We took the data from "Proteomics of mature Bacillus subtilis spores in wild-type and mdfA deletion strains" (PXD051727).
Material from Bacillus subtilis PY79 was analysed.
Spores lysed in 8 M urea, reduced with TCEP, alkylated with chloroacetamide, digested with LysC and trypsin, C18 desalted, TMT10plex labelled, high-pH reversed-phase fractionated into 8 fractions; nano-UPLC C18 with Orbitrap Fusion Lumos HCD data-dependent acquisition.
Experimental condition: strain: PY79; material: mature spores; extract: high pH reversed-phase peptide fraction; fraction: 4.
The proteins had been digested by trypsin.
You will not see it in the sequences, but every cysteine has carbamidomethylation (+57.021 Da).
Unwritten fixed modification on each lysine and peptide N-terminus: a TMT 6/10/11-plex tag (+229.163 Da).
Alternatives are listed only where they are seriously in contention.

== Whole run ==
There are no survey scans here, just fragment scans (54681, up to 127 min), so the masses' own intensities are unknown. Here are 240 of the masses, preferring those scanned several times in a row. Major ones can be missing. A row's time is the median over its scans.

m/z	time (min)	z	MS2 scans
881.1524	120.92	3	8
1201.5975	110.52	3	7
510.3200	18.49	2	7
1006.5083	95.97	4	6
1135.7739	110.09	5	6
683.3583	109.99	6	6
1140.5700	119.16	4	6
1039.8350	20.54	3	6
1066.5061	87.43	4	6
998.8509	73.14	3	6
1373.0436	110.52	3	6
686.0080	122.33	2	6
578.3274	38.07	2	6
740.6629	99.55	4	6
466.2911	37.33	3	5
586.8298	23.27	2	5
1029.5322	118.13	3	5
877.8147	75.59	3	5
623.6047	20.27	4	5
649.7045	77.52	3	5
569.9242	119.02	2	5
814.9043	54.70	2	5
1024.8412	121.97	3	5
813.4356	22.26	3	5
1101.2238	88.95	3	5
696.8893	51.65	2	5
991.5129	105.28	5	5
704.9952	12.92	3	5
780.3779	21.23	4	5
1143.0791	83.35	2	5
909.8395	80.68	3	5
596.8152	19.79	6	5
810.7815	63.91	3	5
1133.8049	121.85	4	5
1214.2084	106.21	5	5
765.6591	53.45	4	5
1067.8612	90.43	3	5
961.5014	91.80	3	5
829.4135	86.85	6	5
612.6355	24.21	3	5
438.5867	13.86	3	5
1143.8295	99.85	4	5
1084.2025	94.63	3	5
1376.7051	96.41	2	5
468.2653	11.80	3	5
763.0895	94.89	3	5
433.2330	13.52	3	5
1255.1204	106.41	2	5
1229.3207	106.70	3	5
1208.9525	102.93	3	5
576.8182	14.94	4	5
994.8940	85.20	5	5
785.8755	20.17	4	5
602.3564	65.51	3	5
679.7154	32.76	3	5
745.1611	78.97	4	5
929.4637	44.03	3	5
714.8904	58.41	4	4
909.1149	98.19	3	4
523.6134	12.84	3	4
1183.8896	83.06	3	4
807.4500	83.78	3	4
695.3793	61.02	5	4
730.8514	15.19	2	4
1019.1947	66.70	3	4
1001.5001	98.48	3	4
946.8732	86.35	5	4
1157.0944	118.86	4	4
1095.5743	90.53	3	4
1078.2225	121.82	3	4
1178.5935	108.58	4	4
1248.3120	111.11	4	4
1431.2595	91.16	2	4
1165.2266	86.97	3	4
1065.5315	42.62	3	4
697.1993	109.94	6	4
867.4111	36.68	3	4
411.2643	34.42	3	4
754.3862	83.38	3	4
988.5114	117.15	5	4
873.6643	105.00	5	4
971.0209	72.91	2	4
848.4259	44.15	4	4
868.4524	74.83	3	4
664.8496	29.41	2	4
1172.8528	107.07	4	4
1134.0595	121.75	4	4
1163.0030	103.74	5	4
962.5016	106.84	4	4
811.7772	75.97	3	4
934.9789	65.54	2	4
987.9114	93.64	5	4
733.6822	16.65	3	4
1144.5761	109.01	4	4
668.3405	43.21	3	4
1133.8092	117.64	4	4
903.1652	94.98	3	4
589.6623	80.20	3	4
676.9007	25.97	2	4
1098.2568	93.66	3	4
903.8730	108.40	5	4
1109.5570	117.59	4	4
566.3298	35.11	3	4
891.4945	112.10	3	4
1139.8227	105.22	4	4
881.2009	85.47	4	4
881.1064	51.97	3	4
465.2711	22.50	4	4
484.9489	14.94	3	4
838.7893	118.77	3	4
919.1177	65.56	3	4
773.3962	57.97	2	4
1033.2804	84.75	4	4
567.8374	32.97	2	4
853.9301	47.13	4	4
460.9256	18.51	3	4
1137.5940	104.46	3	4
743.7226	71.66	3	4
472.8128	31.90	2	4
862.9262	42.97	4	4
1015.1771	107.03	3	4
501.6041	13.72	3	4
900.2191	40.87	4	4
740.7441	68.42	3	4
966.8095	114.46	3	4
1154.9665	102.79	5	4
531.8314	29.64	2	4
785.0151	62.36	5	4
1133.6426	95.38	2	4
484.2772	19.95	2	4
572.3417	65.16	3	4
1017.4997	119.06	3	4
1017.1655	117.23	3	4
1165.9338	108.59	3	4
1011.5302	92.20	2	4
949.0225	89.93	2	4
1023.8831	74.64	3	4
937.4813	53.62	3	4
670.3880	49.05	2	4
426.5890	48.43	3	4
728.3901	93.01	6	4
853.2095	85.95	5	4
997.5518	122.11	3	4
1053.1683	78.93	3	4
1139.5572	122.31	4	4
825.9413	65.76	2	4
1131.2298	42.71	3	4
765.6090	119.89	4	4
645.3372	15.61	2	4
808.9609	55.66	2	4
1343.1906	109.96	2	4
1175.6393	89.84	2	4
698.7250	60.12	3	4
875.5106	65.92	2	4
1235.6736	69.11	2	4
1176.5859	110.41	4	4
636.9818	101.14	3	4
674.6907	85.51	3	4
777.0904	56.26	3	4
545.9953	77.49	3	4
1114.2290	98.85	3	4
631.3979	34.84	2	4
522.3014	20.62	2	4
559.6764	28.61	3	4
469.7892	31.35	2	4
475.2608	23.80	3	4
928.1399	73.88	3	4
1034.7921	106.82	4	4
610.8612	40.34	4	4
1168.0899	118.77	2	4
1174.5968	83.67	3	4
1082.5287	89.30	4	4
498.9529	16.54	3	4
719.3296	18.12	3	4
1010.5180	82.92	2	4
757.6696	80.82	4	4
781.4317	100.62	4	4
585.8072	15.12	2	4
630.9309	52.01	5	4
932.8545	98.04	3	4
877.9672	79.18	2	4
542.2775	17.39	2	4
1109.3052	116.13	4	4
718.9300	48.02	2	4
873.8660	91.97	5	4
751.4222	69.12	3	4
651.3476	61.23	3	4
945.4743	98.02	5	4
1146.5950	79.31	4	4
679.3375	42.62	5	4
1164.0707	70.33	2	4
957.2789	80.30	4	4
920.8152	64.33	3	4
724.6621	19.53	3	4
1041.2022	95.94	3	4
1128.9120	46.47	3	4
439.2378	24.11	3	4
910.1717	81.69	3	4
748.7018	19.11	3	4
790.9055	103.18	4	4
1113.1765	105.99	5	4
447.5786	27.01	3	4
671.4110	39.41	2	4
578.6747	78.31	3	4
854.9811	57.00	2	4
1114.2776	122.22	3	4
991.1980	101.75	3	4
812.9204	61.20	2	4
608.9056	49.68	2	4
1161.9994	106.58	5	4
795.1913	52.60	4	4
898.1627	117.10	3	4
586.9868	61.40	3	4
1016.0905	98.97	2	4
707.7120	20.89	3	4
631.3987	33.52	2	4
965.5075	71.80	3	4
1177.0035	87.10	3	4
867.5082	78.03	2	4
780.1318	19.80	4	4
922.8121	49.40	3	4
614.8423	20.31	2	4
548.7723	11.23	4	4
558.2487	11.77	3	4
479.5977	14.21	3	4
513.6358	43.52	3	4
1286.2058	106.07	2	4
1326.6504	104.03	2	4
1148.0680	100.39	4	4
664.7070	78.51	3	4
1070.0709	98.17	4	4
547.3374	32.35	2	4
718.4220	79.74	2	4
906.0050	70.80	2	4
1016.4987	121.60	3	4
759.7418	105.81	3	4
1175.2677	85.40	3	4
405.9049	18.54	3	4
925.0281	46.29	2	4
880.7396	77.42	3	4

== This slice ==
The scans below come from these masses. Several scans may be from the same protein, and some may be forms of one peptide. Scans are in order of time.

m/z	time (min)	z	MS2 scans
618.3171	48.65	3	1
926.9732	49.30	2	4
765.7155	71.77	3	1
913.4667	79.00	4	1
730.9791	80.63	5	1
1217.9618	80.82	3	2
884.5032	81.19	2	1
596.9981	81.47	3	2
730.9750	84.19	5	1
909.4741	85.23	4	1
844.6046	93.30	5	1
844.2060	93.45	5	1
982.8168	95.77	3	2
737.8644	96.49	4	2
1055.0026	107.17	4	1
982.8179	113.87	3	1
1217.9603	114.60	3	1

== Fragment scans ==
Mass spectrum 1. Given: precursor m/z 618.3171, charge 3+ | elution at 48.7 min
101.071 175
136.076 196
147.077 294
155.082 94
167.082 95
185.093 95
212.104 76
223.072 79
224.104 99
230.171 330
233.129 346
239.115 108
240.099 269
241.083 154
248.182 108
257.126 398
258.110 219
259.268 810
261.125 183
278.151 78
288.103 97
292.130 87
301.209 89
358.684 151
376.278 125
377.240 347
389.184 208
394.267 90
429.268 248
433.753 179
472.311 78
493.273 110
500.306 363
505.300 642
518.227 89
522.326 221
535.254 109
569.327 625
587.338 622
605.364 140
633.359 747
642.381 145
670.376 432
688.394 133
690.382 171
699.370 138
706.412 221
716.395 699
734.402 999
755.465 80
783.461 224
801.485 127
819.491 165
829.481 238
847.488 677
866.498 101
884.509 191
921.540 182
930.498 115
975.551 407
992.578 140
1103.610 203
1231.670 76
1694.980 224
Explained peaks:
147.077	y1 +Q
535.254	y4 +PYQ
377.240	b1 +F
505.300	b2 +Q
633.359	b3 +Q
734.402	b4 +T
847.488	b5 +I
975.551	b6 +Q
1103.610	b7 +Q
1231.670	b8 +Q
257.126	y2-H2O
258.110	y2-NH3
518.227	y4-NH3
716.395	b4-H2O
829.481	b5-H2O
605.364	a3
706.412	a4
819.491	a5
389.184	PYQ internal
101.071	immonium Q
136.076	immonium Y
230.171	whole tag
Candidates, best first:
1) FQQTIQQQSPYQQ (99%)
Protein: Uncharacterized protein YusN (yusN, O32180)

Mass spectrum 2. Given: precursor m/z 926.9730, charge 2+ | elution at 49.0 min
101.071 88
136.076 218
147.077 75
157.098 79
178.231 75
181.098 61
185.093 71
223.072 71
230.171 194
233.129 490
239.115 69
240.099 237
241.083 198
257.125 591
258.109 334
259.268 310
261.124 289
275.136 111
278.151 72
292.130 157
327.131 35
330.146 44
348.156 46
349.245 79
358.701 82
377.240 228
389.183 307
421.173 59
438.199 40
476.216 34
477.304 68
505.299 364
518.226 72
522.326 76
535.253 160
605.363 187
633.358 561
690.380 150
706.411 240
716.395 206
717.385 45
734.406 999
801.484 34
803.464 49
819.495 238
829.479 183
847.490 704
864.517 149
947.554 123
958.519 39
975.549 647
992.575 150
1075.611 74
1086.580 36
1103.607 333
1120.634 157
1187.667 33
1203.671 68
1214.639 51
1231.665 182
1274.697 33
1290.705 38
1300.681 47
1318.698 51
Same neutral mass as scan 1, in a different charge state and at about the same time. Shared peaks include that scan's b3, b4, b5, b6, b7, b8, y1 and y4.
Explained peaks:
147.077	y1 +Q
275.136	y2 +Q
438.199	y3 +Y
535.253	y4 +P
377.240	b1 +F
505.299	b2 +Q
633.358	b3 +Q
734.406	b4 +T
847.490	b5 +I
975.549	b6 +Q
1103.607	b7 +Q
1231.665	b8 +Q
1318.698	b9 +S
257.125	y2-H2O
258.109	y2-NH3
421.173	y3-NH3
518.226	y4-NH3
716.395	b4-H2O
717.385	b4-NH3
829.479	b5-H2O
958.519	b6-NH3
1086.580	b7-NH3
1214.639	b8-NH3
1300.681	b9-H2O
349.245	a1
477.304	a2
605.363	a3
706.411	a4
819.495	a5
947.554	a6
1075.611	a7
1203.671	a8
1290.705	a9
157.098	SP-CO internal
185.093	SP internal
233.129	PY-CO internal
261.124	PY internal
292.130	YQ internal
330.146	SPY-H2O internal
348.156	SPY internal
389.183	PYQ internal
476.216	QSPY internal
101.071	immonium Q
136.076	immonium Y
230.171	whole tag
Candidates, best first:
1) FQQTIQQQSPYQQ (99%)
Protein: Uncharacterized protein YusN (yusN, O32180)

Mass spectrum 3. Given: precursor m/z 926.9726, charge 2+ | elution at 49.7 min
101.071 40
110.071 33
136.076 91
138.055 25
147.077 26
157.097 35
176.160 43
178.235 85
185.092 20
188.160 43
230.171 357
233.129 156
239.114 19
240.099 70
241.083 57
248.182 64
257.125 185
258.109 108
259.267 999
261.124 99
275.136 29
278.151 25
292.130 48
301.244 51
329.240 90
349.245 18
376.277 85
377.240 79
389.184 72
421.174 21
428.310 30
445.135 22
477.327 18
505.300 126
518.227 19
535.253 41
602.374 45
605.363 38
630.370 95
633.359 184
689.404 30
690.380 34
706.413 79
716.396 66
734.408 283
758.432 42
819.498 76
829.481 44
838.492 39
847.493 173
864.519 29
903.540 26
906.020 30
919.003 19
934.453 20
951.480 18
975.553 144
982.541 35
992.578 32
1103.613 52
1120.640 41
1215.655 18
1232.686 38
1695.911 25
Same precursor as scan 2. Shared peaks include that scan's b3, b4, b5, b6, b7, y1, y2 and y4.
Explained peaks:
147.077	y1 +Q
275.136	y2 +Q
535.253	y4 +PY
377.240	b1 +F
505.300	b2 +Q
633.359	b3 +Q
734.408	b4 +T
847.493	b5 +I
975.553	b6 +Q
1103.613	b7 +Q
257.125	y2-H2O
258.109	y2-NH3
421.174	y3-NH3
518.227	y4-NH3
716.396	b4-H2O
829.481	b5-H2O
349.245	a1
605.363	a3
706.413	a4
819.498	a5
389.184	PYQ internal
101.071	immonium Q
136.076	immonium Y
230.171	whole tag
Candidates, best first:
1) FQQTIQQQSPYQQ (99%)
Protein: Uncharacterized protein YusN (yusN, O32180)

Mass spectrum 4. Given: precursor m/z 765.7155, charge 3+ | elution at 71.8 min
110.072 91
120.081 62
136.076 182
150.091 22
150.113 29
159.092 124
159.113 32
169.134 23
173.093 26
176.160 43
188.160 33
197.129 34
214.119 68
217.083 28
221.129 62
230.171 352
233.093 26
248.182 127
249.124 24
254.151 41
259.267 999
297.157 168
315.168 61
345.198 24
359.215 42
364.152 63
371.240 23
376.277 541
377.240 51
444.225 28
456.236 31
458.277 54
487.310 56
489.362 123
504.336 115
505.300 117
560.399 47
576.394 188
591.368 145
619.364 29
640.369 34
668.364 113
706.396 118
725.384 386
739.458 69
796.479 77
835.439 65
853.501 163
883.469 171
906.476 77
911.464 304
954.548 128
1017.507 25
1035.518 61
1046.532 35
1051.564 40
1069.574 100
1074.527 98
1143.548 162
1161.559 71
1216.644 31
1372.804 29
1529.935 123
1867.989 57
Explained peaks:
376.277	y1 +K
504.336	y2 +Q
591.368	y3 +S
706.396	y4 +D
835.439	y5 +E
906.476	y6 +A
1035.518	y7 +E
377.240	b1 +F
505.300	b2 +Q
668.364	b3 +Y
725.384	b4 +G
911.464	b5 +W
1074.527	b6 +Y
1161.559	b7 +S
487.310	y2-NH3
1017.507	y7-H2O
1143.548	b7-H2O
640.369	a3
883.469	a5
1046.532	a6
120.081	immonium F
136.076	immonium Y
159.092	immonium W
230.171	whole tag
Candidates, best first:
1) FQYGWYSVEAEDSQK (99%)
Protein: Uncharacterized protein YusN (yusN, O32180)

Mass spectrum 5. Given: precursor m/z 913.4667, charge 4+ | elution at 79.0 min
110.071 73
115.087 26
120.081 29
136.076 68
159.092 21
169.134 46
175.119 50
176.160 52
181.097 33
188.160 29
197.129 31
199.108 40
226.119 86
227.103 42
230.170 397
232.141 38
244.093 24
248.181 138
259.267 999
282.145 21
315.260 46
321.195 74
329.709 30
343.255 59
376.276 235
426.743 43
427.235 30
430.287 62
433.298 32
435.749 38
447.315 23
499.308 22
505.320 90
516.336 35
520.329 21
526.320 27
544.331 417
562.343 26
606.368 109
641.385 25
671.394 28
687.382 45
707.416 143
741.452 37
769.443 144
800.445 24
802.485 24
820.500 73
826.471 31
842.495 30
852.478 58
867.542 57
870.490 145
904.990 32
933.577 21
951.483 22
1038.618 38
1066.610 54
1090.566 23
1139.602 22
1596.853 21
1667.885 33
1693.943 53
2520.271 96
Explained peaks:
376.276	y1 +K
505.320	y2 +E
606.368	y3 +T
707.416	y4 +T
820.500	y5 +L
933.577	y6 +L
1693.943	y12
904.990	y13^2 +D
343.255	b1 +I
430.287	b2 +S
544.331	b3 +N
641.385	b4 +P
769.443	b5 +Q
870.490	b6 +T
1066.610	b8 +PV
802.485	y5-H2O
526.320	b3-H2O
852.478	b6-H2O
315.260	a1
516.336	a3
741.452	a5
842.495	a6
1038.618	a8
120.081	immonium F
230.170	whole tag
Candidates, best first:
1) ISNPQTPVPTTSEM[+15.9949]NDRDFVNELLTTEK (99%)
Protein: Uncharacterized protein YusN (yusN, O32180)

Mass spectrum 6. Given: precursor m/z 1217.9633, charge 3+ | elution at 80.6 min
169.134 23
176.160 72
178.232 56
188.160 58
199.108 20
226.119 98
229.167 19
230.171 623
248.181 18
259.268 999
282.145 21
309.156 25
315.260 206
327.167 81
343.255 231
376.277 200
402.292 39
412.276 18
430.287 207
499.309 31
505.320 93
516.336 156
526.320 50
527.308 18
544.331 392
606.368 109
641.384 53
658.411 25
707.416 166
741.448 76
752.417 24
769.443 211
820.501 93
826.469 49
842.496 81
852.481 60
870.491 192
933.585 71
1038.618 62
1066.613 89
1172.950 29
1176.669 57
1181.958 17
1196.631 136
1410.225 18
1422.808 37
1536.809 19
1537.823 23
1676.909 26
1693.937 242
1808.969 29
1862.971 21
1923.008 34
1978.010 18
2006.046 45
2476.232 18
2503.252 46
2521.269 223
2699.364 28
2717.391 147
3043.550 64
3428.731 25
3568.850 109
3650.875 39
Explained peaks:
376.277	y1 +K
505.320	y2 +E
606.368	y3 +T
707.416	y4 +T
820.501	y5 +L
933.585	y6 +L
1176.669	y8 +NE
1422.808	y10 +FV
1537.823	y11 +D
1693.937	y12 +R
1808.969	y13 +D
1923.008	y14 +N
343.255	b1 +I
430.287	b2 +S
544.331	b3 +N
641.384	b4 +P
769.443	b5 +Q
870.491	b6 +T
1066.613	b8 +PV
1676.909	y12-NH3
2006.046	y15-CH4SO
2521.269	y20-CH4SO
2717.391	y22-CH4SO
3043.550	y25-CH4SO
412.276	b2-H2O
526.320	b3-H2O
527.308	b3-NH3
752.417	b5-NH3
852.481	b6-H2O
315.260	a1
402.292	a2
516.336	a3
741.448	a5
842.496	a6
1038.618	a8
3650.875	precursor
199.108	TP internal
226.119	PQ internal
309.156	PQT-H2O internal
327.167	PQT internal
230.171	whole tag
Candidates, best first:
1) ISNPQTPVPTTSEM[+15.9949]NDRDFVNELLTTEK picked at isotope +1 (98%)
Protein: Uncharacterized protein YusN (yusN, O32180)

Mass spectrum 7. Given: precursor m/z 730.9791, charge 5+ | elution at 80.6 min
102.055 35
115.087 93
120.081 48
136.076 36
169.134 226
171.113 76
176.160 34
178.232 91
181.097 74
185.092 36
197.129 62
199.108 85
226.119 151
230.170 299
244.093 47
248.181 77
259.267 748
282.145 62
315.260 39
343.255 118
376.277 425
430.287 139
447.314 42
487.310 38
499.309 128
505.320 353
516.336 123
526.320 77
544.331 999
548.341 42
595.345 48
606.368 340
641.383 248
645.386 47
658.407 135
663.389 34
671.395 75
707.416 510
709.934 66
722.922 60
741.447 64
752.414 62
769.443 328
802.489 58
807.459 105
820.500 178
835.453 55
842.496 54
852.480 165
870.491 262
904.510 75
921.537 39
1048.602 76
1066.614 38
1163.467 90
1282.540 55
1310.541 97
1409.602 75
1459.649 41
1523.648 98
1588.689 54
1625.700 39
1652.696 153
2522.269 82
Same neutral mass as scan 5, at another charge, but 2 min later. Recurring here: scan 5's b5, b6, b8, y1, y2, y3, y4 and y5.
Explained peaks:
376.277	y1 +K
505.320	y2 +E
606.368	y3 +T
707.416	y4 +T
820.500	y5 +L
343.255	b1 +I
430.287	b2 +S
544.331	b3 +N
641.383	b4 +P
769.443	b5 +Q
870.491	b6 +T
1066.614	b8 +PV
487.310	y2-H2O
802.489	y5-H2O
526.320	b3-H2O
752.414	b5-NH3
852.480	b6-H2O
1048.602	b8-H2O
315.260	a1
516.336	a3
741.447	a5
842.496	a6
169.134	PV-CO internal
171.113	TP-CO internal
181.097	TP-H2O internal
197.129	PV internal
199.108	TP internal
226.119	PQ internal
244.093	NE internal
102.055	immonium E
120.081	immonium F
230.170	whole tag
Candidates, best first:
1) ISNPQTPVPTTSEM[+15.9949]NDRDFVNELLTTEK (90%)
Protein: Uncharacterized protein YusN (yusN, O32180)

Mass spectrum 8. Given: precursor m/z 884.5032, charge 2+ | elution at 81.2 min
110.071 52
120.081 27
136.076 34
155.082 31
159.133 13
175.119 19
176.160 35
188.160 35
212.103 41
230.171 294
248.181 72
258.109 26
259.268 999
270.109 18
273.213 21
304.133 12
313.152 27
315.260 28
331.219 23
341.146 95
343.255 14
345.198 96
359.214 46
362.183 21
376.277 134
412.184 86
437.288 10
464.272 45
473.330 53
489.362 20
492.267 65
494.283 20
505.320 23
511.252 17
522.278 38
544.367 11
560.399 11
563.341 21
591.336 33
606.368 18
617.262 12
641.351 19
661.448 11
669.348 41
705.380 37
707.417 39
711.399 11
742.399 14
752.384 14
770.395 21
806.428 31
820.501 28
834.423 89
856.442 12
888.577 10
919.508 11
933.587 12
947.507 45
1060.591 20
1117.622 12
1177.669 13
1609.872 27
Explained peaks:
376.277	y1 +K
505.320	y2 +E
606.368	y3 +T
707.417	y4 +T
820.501	y5 +L
933.587	y6 +L
345.198	b1 +D
492.267	b2 +F
591.336	b3 +V
705.380	b4 +N
834.423	b5 +E
947.507	b6 +L
1060.591	b7 +L
464.272	a2
563.341	a3
806.428	a5
919.508	a6
120.081	immonium F
230.171	whole tag
Candidates, best first:
1) DFVNELLTTEK picked at isotope +1 (99%)
Protein: Uncharacterized protein YusN (yusN, O32180)

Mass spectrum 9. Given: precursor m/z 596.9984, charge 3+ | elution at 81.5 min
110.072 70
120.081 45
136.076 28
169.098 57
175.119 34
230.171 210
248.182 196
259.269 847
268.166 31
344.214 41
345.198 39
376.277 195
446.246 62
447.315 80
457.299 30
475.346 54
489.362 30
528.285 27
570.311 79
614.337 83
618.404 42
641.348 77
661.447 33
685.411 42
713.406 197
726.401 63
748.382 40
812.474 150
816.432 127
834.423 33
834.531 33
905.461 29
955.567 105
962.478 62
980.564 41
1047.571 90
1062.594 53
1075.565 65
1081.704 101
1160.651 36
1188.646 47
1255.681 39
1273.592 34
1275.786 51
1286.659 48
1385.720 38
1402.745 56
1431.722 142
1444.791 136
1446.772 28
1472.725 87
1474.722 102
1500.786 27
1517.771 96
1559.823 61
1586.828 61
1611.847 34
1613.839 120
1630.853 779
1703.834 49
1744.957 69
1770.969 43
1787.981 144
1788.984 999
Explained peaks: no ion series assigned
Candidates, best first: unknown

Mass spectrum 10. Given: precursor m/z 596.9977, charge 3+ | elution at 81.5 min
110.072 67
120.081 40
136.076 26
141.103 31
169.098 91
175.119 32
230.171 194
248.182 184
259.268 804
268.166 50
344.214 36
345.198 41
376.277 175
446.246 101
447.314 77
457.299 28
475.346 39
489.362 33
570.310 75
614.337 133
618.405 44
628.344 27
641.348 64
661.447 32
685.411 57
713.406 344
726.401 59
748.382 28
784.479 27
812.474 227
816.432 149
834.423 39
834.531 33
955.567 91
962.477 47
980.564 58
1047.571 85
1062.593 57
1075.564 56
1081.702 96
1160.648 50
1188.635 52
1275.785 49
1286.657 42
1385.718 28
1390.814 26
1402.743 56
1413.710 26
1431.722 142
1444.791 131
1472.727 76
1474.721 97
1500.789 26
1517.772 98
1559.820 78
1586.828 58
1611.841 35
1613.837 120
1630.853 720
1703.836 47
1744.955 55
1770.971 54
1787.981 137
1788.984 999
Explained peaks: no ion series assigned
Candidates, best first: not identified

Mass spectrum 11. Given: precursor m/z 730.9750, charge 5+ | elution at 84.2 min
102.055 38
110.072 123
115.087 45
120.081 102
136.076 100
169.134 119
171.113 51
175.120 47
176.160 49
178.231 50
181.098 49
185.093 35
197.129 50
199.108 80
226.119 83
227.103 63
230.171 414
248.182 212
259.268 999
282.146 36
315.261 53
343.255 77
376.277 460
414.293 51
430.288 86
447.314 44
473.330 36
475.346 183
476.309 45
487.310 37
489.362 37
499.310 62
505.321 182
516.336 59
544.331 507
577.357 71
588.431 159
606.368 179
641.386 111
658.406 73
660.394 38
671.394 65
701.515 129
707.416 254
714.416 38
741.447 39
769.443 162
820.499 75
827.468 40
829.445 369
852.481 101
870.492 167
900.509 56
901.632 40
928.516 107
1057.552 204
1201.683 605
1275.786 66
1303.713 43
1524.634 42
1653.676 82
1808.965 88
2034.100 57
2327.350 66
The same neutral mass as scan 5, in a different charge state, but 5 min later. Recurring here: that scan's b4, b5, b6, y1, y2, y3, y4 and y5.
Explained peaks:
376.277	y1 +K
505.321	y2 +E
606.368	y3 +T
707.416	y4 +T
820.499	y5 +L
1808.965	y13
343.255	b1 +I
430.288	b2 +S
544.331	b3 +N
641.386	b4 +P
769.443	b5 +Q
870.492	b6 +T
487.310	y2-H2O
852.481	b6-H2O
315.261	a1
516.336	a3
741.447	a5
102.055	immonium E
120.081	immonium F
230.171	whole tag
Candidates, best first:
1) ISNPQTPVPTTSEM[+15.9949]NDRDFVNELLTTEK (90%)
Protein: Uncharacterized protein YusN (yusN, O32180)

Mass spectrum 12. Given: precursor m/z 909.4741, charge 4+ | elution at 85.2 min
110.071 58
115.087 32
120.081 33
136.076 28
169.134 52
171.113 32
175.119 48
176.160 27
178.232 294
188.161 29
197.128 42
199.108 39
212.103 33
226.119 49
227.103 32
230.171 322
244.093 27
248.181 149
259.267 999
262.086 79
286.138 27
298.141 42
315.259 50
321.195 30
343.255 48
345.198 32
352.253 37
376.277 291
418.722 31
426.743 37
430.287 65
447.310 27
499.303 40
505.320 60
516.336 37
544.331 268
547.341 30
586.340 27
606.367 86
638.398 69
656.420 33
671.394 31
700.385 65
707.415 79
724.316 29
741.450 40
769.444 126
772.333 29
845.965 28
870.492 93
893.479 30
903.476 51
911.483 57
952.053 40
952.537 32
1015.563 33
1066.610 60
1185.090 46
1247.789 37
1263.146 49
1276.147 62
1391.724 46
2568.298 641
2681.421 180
Relative to scan 5, this peptide measures about 15.97 Da lighter. Recurring here: scan 5's b3, b5, b6, b8, y1, y2, y3 and y4.
Explained peaks:
376.277	y1 +K
505.320	y2 +E
606.367	y3 +T
707.415	y4 +T
343.255	b1 +I
430.287	b2 +S
544.331	b3 +N
769.444	b5 +PQ
870.492	b6 +T
1066.610	b8 +PV
315.259	a1
516.336	a3
741.450	a5
120.081	immonium F
230.171	whole tag
Candidates, best first:
1) ISNPQTPVPTTSEMNDRDFVNELLTTEK (90%)
Protein: Uncharacterized protein YusN (yusN, O32180)
Probable co-eluting peptide: DIQNPNIFVPPVTDEGM[+15.9949]IPNLR/3 at m/z 908.81, with y1 175.119, y4 499.303, b3 586.340, b4 700.385, b6 911.483

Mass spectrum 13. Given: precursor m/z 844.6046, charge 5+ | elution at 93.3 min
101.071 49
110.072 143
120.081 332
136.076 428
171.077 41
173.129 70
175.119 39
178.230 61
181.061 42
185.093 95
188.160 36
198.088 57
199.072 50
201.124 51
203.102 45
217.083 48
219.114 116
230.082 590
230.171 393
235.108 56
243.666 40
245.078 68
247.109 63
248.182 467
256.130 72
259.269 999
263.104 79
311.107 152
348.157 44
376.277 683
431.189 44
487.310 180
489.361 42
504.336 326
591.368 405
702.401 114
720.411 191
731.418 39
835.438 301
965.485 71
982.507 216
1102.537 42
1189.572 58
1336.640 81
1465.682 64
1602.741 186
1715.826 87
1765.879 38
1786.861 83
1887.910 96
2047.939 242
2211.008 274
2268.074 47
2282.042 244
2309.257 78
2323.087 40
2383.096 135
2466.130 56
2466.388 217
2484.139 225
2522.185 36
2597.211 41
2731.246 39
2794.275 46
Explained peaks:
376.277	y1 +K
504.336	y2 +Q
591.368	y3 +S
720.411	y4 +E
835.438	y5 +D
982.507	y6 +F
487.310	y2-NH3
702.401	y4-H2O
965.485	y6-NH3
2211.008	b17-CH4SO
101.071	immonium Q
110.072	immonium H
120.081	immonium F
136.076	immonium Y
230.171	whole tag
Candidates, best first:
1) YM[+15.9949]TTAYCTALHEFSHESLYQDIQSIFDESQK picked at isotope +2 (55%)
Protein: Uncharacterized protein YusN (yusN, O32180), if the peptide is right

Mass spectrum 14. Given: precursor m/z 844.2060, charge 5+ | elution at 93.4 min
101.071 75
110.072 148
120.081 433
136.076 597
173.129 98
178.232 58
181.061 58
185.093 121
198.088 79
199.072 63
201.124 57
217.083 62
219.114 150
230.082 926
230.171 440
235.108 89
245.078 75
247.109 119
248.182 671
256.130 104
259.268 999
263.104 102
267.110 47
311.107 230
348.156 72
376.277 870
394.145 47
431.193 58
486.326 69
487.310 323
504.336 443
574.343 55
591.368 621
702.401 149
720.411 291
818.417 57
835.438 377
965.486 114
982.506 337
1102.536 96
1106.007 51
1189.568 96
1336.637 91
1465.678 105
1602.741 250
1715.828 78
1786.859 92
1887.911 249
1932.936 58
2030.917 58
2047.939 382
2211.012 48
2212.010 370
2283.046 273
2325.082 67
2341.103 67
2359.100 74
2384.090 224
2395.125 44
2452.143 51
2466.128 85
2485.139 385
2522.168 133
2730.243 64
Explained peaks:
376.277	y1 +K
504.336	y2 +Q
591.368	y3 +S
720.411	y4 +E
835.438	y5 +D
982.506	y6 +F
486.326	y2-H2O
487.310	y2-NH3
574.343	y3-NH3
702.401	y4-H2O
818.417	y5-NH3
965.486	y6-NH3
2211.012	b17-CH4SO
2730.243	b21-CH4SO
101.071	immonium Q
110.072	immonium H
120.081	immonium F
136.076	immonium Y
230.171	whole tag
Candidates, best first:
1) YM[+15.9949]TTAYCTALHEFSHESLYQDIQSIFDESQK (60%)
Protein: Uncharacterized protein YusN (yusN, O32180), if the peptide is right

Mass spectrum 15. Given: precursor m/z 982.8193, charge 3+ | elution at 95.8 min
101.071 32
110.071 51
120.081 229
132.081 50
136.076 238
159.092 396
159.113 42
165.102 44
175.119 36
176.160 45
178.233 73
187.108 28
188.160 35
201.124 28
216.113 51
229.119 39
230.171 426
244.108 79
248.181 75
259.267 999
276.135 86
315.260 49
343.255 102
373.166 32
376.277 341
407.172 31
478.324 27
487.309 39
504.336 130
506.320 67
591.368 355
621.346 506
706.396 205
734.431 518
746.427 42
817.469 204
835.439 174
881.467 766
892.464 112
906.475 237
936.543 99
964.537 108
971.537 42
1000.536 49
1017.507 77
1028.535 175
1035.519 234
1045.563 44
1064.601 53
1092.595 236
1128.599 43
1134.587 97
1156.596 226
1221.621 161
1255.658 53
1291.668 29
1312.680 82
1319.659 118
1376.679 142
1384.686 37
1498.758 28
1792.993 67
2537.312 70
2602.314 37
Against scan 4, the neutral mass is about 651.31 Da heavier. Shared peaks include scan 4's y1, y2, y3, y4, y5, y6 and y7. Moved by the same mass: scan 4's b1 to 1028.535 (b6 here), b2 to 1156.596 (b7 here), b3 to 1319.659 (b8 here), b4 to 1376.679 (b9 here).
Explained peaks:
376.277	y1 +K
504.336	y2 +Q
591.368	y3 +S
706.396	y4 +D
835.439	y5 +E
906.475	y6 +A
1035.519	y7 +E
1134.587	y8 +V
1221.621	y9 +S
1384.686	y10 +Y
343.255	b1 +L
506.320	b2 +Y
621.346	b3 +D
734.431	b4 +L
881.467	b5 +M[+15.9949]
1028.535	b6 +F
1156.596	b7 +Q
1319.659	b8 +Y
1376.679	b9 +G
487.309	y2-NH3
1017.507	y7-H2O
817.469	b5-CH4SO
964.537	b6-CH4SO
1092.595	b7-CH4SO
1255.658	b8-CH4SO
1312.680	b9-CH4SO
1498.758	b10-CH4SO
315.260	a1
478.324	a2
1000.536	a6
1128.599	a7
1291.668	a8
159.113	SV-CO internal
187.108	SV internal
201.124	DL-CO internal
216.113	GW-CO internal
229.119	DL internal
244.108	GW internal
276.135	FQ internal
407.172	YGW internal
101.071	immonium Q
120.081	immonium F
136.076	immonium Y
159.092	immonium W
230.171	whole tag
Candidates, best first:
1) LYDLM[+15.9949]FQYGWYSVEAEDSQK (90%)
Protein: Uncharacterized protein YusN (yusN, O32180)

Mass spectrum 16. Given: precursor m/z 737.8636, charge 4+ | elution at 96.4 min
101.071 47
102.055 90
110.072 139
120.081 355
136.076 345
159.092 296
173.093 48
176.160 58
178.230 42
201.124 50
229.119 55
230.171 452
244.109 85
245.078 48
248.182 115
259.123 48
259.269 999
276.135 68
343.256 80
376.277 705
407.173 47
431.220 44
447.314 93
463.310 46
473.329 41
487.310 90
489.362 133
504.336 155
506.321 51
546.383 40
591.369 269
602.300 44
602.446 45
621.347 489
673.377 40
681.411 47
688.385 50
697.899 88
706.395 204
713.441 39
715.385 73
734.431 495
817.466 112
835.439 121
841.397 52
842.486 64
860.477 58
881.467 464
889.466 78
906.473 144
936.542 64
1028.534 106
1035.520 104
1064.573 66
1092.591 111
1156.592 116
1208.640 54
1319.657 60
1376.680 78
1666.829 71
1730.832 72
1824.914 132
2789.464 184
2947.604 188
Explained peaks:
376.277	y1 +K
504.336	y2 +Q
591.369	y3 +S
706.395	y4 +D
835.439	y5 +E
906.473	y6 +A
1035.520	y7 +E
343.256	b1 +L
506.321	b2 +Y
621.347	b3 +D
734.431	b4 +L
881.467	b5 +M[+15.9949]
1028.534	b6 +F
1156.592	b7 +Q
1319.657	b8 +Y
1376.680	b9 +G
487.310	y2-NH3
688.385	y4-H2O
817.466	b5-CH4SO
1092.591	b7-CH4SO
201.124	DL-CO internal
229.119	DL internal
244.109	GW internal
245.078	ED internal
276.135	FQ internal
407.173	YGW internal
101.071	immonium Q
102.055	immonium E
120.081	immonium F
136.076	immonium Y
159.092	immonium W
230.171	whole tag
Candidates, best first:
1) LYDLM[+15.9949]FQYGWYSVEAEDSQK picked at isotope +2 (99%)
Protein: Uncharacterized protein YusN (yusN, O32180)

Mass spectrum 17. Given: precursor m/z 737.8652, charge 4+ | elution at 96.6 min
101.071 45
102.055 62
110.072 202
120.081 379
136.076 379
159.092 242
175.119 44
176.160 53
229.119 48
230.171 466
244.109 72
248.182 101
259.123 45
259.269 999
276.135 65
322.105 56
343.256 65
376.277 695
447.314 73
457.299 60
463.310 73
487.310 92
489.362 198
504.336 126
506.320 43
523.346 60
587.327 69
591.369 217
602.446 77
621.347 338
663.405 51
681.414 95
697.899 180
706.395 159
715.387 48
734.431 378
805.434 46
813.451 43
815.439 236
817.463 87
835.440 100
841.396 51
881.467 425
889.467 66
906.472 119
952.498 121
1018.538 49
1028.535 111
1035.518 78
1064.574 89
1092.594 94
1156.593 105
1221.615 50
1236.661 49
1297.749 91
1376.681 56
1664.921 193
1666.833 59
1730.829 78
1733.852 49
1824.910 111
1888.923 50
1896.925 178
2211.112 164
Explained peaks:
376.277	y1 +K
504.336	y2 +Q
591.369	y3 +S
706.395	y4 +D
835.440	y5 +E
906.472	y6 +A
1035.518	y7 +E
1221.615	y9 +SV
343.256	b1 +L
506.320	b2 +Y
621.347	b3 +D
734.431	b4 +L
881.467	b5 +M[+15.9949]
1028.535	b6 +F
1156.593	b7 +Q
1376.681	b9 +YG
487.310	y2-NH3
817.463	b5-CH4SO
1092.594	b7-CH4SO
229.119	DL internal
244.109	GW internal
276.135	FQ internal
101.071	immonium Q
102.055	immonium E
120.081	immonium F
136.076	immonium Y
159.092	immonium W
230.171	whole tag
Candidates, best first:
1) LYDLM[+15.9949]FQYGWYSVEAEDSQK picked at isotope +2 (99%)
Protein: Uncharacterized protein YusN (yusN, O32180)

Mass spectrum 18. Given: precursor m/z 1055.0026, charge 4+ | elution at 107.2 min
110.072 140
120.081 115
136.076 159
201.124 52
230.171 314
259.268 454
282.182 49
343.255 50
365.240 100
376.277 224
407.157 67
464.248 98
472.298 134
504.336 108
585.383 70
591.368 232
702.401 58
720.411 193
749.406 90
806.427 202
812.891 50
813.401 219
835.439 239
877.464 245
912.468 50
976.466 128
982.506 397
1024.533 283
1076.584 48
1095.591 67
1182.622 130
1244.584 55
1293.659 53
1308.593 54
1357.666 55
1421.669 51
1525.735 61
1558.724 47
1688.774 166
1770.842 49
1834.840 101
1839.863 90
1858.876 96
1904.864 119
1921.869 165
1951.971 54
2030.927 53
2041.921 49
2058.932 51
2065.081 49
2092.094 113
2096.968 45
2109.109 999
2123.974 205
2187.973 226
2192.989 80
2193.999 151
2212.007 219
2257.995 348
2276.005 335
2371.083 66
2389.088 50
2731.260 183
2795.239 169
Explained peaks:
376.277	y1 +K
504.336	y2 +Q
591.368	y3 +S
720.411	y4 +E
835.439	y5 +D
982.506	y6 +F
1095.591	y7 +I
1182.622	y8 +S
813.401	b5
976.466	b6 +Y
1308.593	b9 +CTA
1421.669	b10 +L
1558.724	b11 +H
1834.840	b13 +EF
1921.869	b14 +S
2058.932	b15 +H
2187.973	b16 +E
702.401	y4-H2O
1293.659	y9-NH3
749.406	b5-CH4SO
912.468	b6-CH4SO
1244.584	b9-CH4SO
1357.666	b10-CH4SO
1770.842	b13-CH4SO
2123.974	b16-CH4SO
365.240	a1
2030.927	a15
407.157	YQD internal
110.072	immonium H
120.081	immonium F
136.076	immonium Y
230.171	whole tag
Candidates, best first:
1) YM[+15.9949]TTAYCTALHEFSHESLYQDIQSIFDESQK (99%)
Protein: Uncharacterized protein YusN (yusN, O32180)

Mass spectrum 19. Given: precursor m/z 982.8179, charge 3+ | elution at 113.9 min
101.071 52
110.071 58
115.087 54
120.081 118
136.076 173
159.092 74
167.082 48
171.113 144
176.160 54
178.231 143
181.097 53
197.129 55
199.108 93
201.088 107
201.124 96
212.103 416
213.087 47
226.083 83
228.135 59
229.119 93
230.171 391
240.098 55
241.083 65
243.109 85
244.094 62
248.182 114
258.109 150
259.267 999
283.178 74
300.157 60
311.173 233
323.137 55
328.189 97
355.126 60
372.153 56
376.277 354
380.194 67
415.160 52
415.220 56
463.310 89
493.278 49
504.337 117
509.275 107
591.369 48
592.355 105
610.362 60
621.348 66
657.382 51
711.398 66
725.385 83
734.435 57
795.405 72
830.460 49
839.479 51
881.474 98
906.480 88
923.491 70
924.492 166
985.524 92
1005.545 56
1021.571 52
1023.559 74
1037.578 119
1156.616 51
The same precursor as scan 15, but 18 min later. Shared peaks include scan 15's b3, b4, b5, y1, y2, y3 and y6.
Explained peaks:
376.277	y1 +K
504.337	y2 +Q
591.369	y3 +S
906.480	y6 +AED
621.348	b3 +LYD
734.435	b4 +L
881.474	b5 +M[+15.9949]
101.071	immonium Q
120.081	immonium F
136.076	immonium Y
159.092	immonium W
230.171	whole tag
Candidates, best first:
1) LYDLM[+15.9949]FQYGWYSVEAEDSQK (90%)
Protein: Uncharacterized protein YusN (yusN, O32180)

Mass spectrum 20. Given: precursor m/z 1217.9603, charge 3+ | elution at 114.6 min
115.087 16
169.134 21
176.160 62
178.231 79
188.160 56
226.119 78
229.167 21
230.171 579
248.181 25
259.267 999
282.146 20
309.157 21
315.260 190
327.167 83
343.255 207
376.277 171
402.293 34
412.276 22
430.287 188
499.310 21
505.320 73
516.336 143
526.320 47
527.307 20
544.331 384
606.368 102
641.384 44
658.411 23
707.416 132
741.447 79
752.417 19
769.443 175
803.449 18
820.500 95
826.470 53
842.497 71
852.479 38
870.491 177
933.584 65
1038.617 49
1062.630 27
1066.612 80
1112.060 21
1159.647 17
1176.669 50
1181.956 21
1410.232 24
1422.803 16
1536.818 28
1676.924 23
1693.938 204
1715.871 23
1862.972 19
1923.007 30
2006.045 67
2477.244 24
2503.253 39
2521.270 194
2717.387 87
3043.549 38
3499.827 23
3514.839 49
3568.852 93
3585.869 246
Explained peaks:
376.277	y1 +K
505.320	y2 +E
606.368	y3 +T
707.416	y4 +T
820.500	y5 +L
933.584	y6 +L
1062.630	y7 +E
1176.669	y8 +N
1422.803	y10 +FV
1693.938	y12 +RD
1923.007	y14 +ND
343.255	b1 +I
430.287	b2 +S
544.331	b3 +N
641.384	b4 +P
769.443	b5 +Q
870.491	b6 +T
1066.612	b8 +PV
1159.647	y8-NH3
1676.924	y12-NH3
2006.045	y15-CH4SO
2521.270	y20-CH4SO
2717.387	y22-CH4SO
3043.549	y25-CH4SO
412.276	b2-H2O
526.320	b3-H2O
527.307	b3-NH3
752.417	b5-NH3
852.479	b6-H2O
315.260	a1
402.293	a2
516.336	a3
741.447	a5
842.497	a6
1038.617	a8
226.119	PQ internal
309.157	PQT-H2O internal
327.167	PQT internal
230.171	whole tag
Candidates, best first:
1) ISNPQTPVPTTSEM[+15.9949]NDRDFVNELLTTEK picked at isotope +1 (98%)
Protein: Uncharacterized protein YusN (yusN, O32180)

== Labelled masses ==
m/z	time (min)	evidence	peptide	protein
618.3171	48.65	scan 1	FQQTIQQQSPYQQ	yusN
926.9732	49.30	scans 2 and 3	FQQTIQQQSPYQQ	yusN
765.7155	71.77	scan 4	FQYGWYSVEAEDSQK	yusN
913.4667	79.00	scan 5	ISNPQTPVPTTSEM[+15.9949]NDRDFVNELLTTEK	yusN
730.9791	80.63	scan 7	ISNPQTPVPTTSEM[+15.9949]NDRDFVNELLTTEK	yusN
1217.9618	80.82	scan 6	ISNPQTPVPTTSEM[+15.9949]NDRDFVNELLTTEK picked at isotope +1	yusN
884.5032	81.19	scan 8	DFVNELLTTEK picked at isotope +1	yusN
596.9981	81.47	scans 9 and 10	unassigned	-
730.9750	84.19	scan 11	ISNPQTPVPTTSEM[+15.9949]NDRDFVNELLTTEK	yusN
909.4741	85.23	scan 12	ISNPQTPVPTTSEMNDRDFVNELLTTEK	yusN
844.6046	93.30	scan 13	YM[+15.9949]TTAYCTALHEFSHESLYQDIQSIFDESQK picked at isotope +2 (uncertain)	yusN, if the peptide is right
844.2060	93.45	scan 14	YM[+15.9949]TTAYCTALHEFSHESLYQDIQSIFDESQK (uncertain)	yusN, if the peptide is right
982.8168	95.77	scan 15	LYDLM[+15.9949]FQYGWYSVEAEDSQK	yusN
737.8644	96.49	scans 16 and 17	LYDLM[+15.9949]FQYGWYSVEAEDSQK picked at isotope +2	yusN
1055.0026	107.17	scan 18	YM[+15.9949]TTAYCTALHEFSHESLYQDIQSIFDESQK	yusN
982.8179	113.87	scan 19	LYDLM[+15.9949]FQYGWYSVEAEDSQK	yusN
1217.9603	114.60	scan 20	ISNPQTPVPTTSEM[+15.9949]NDRDFVNELLTTEK picked at isotope +1	yusN

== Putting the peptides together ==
- Scans 1, 2, 3, 4, 5, 6, 7, 8, 11, 12, 15, 16, 17, 18, 19 and 20: 6 peptides of Uncharacterized protein YusN (yusN, O32180). These scans cover residues 8-66, 71-90 and 98-110 of its 110 residues. Scans 13 and 14 may belong here too.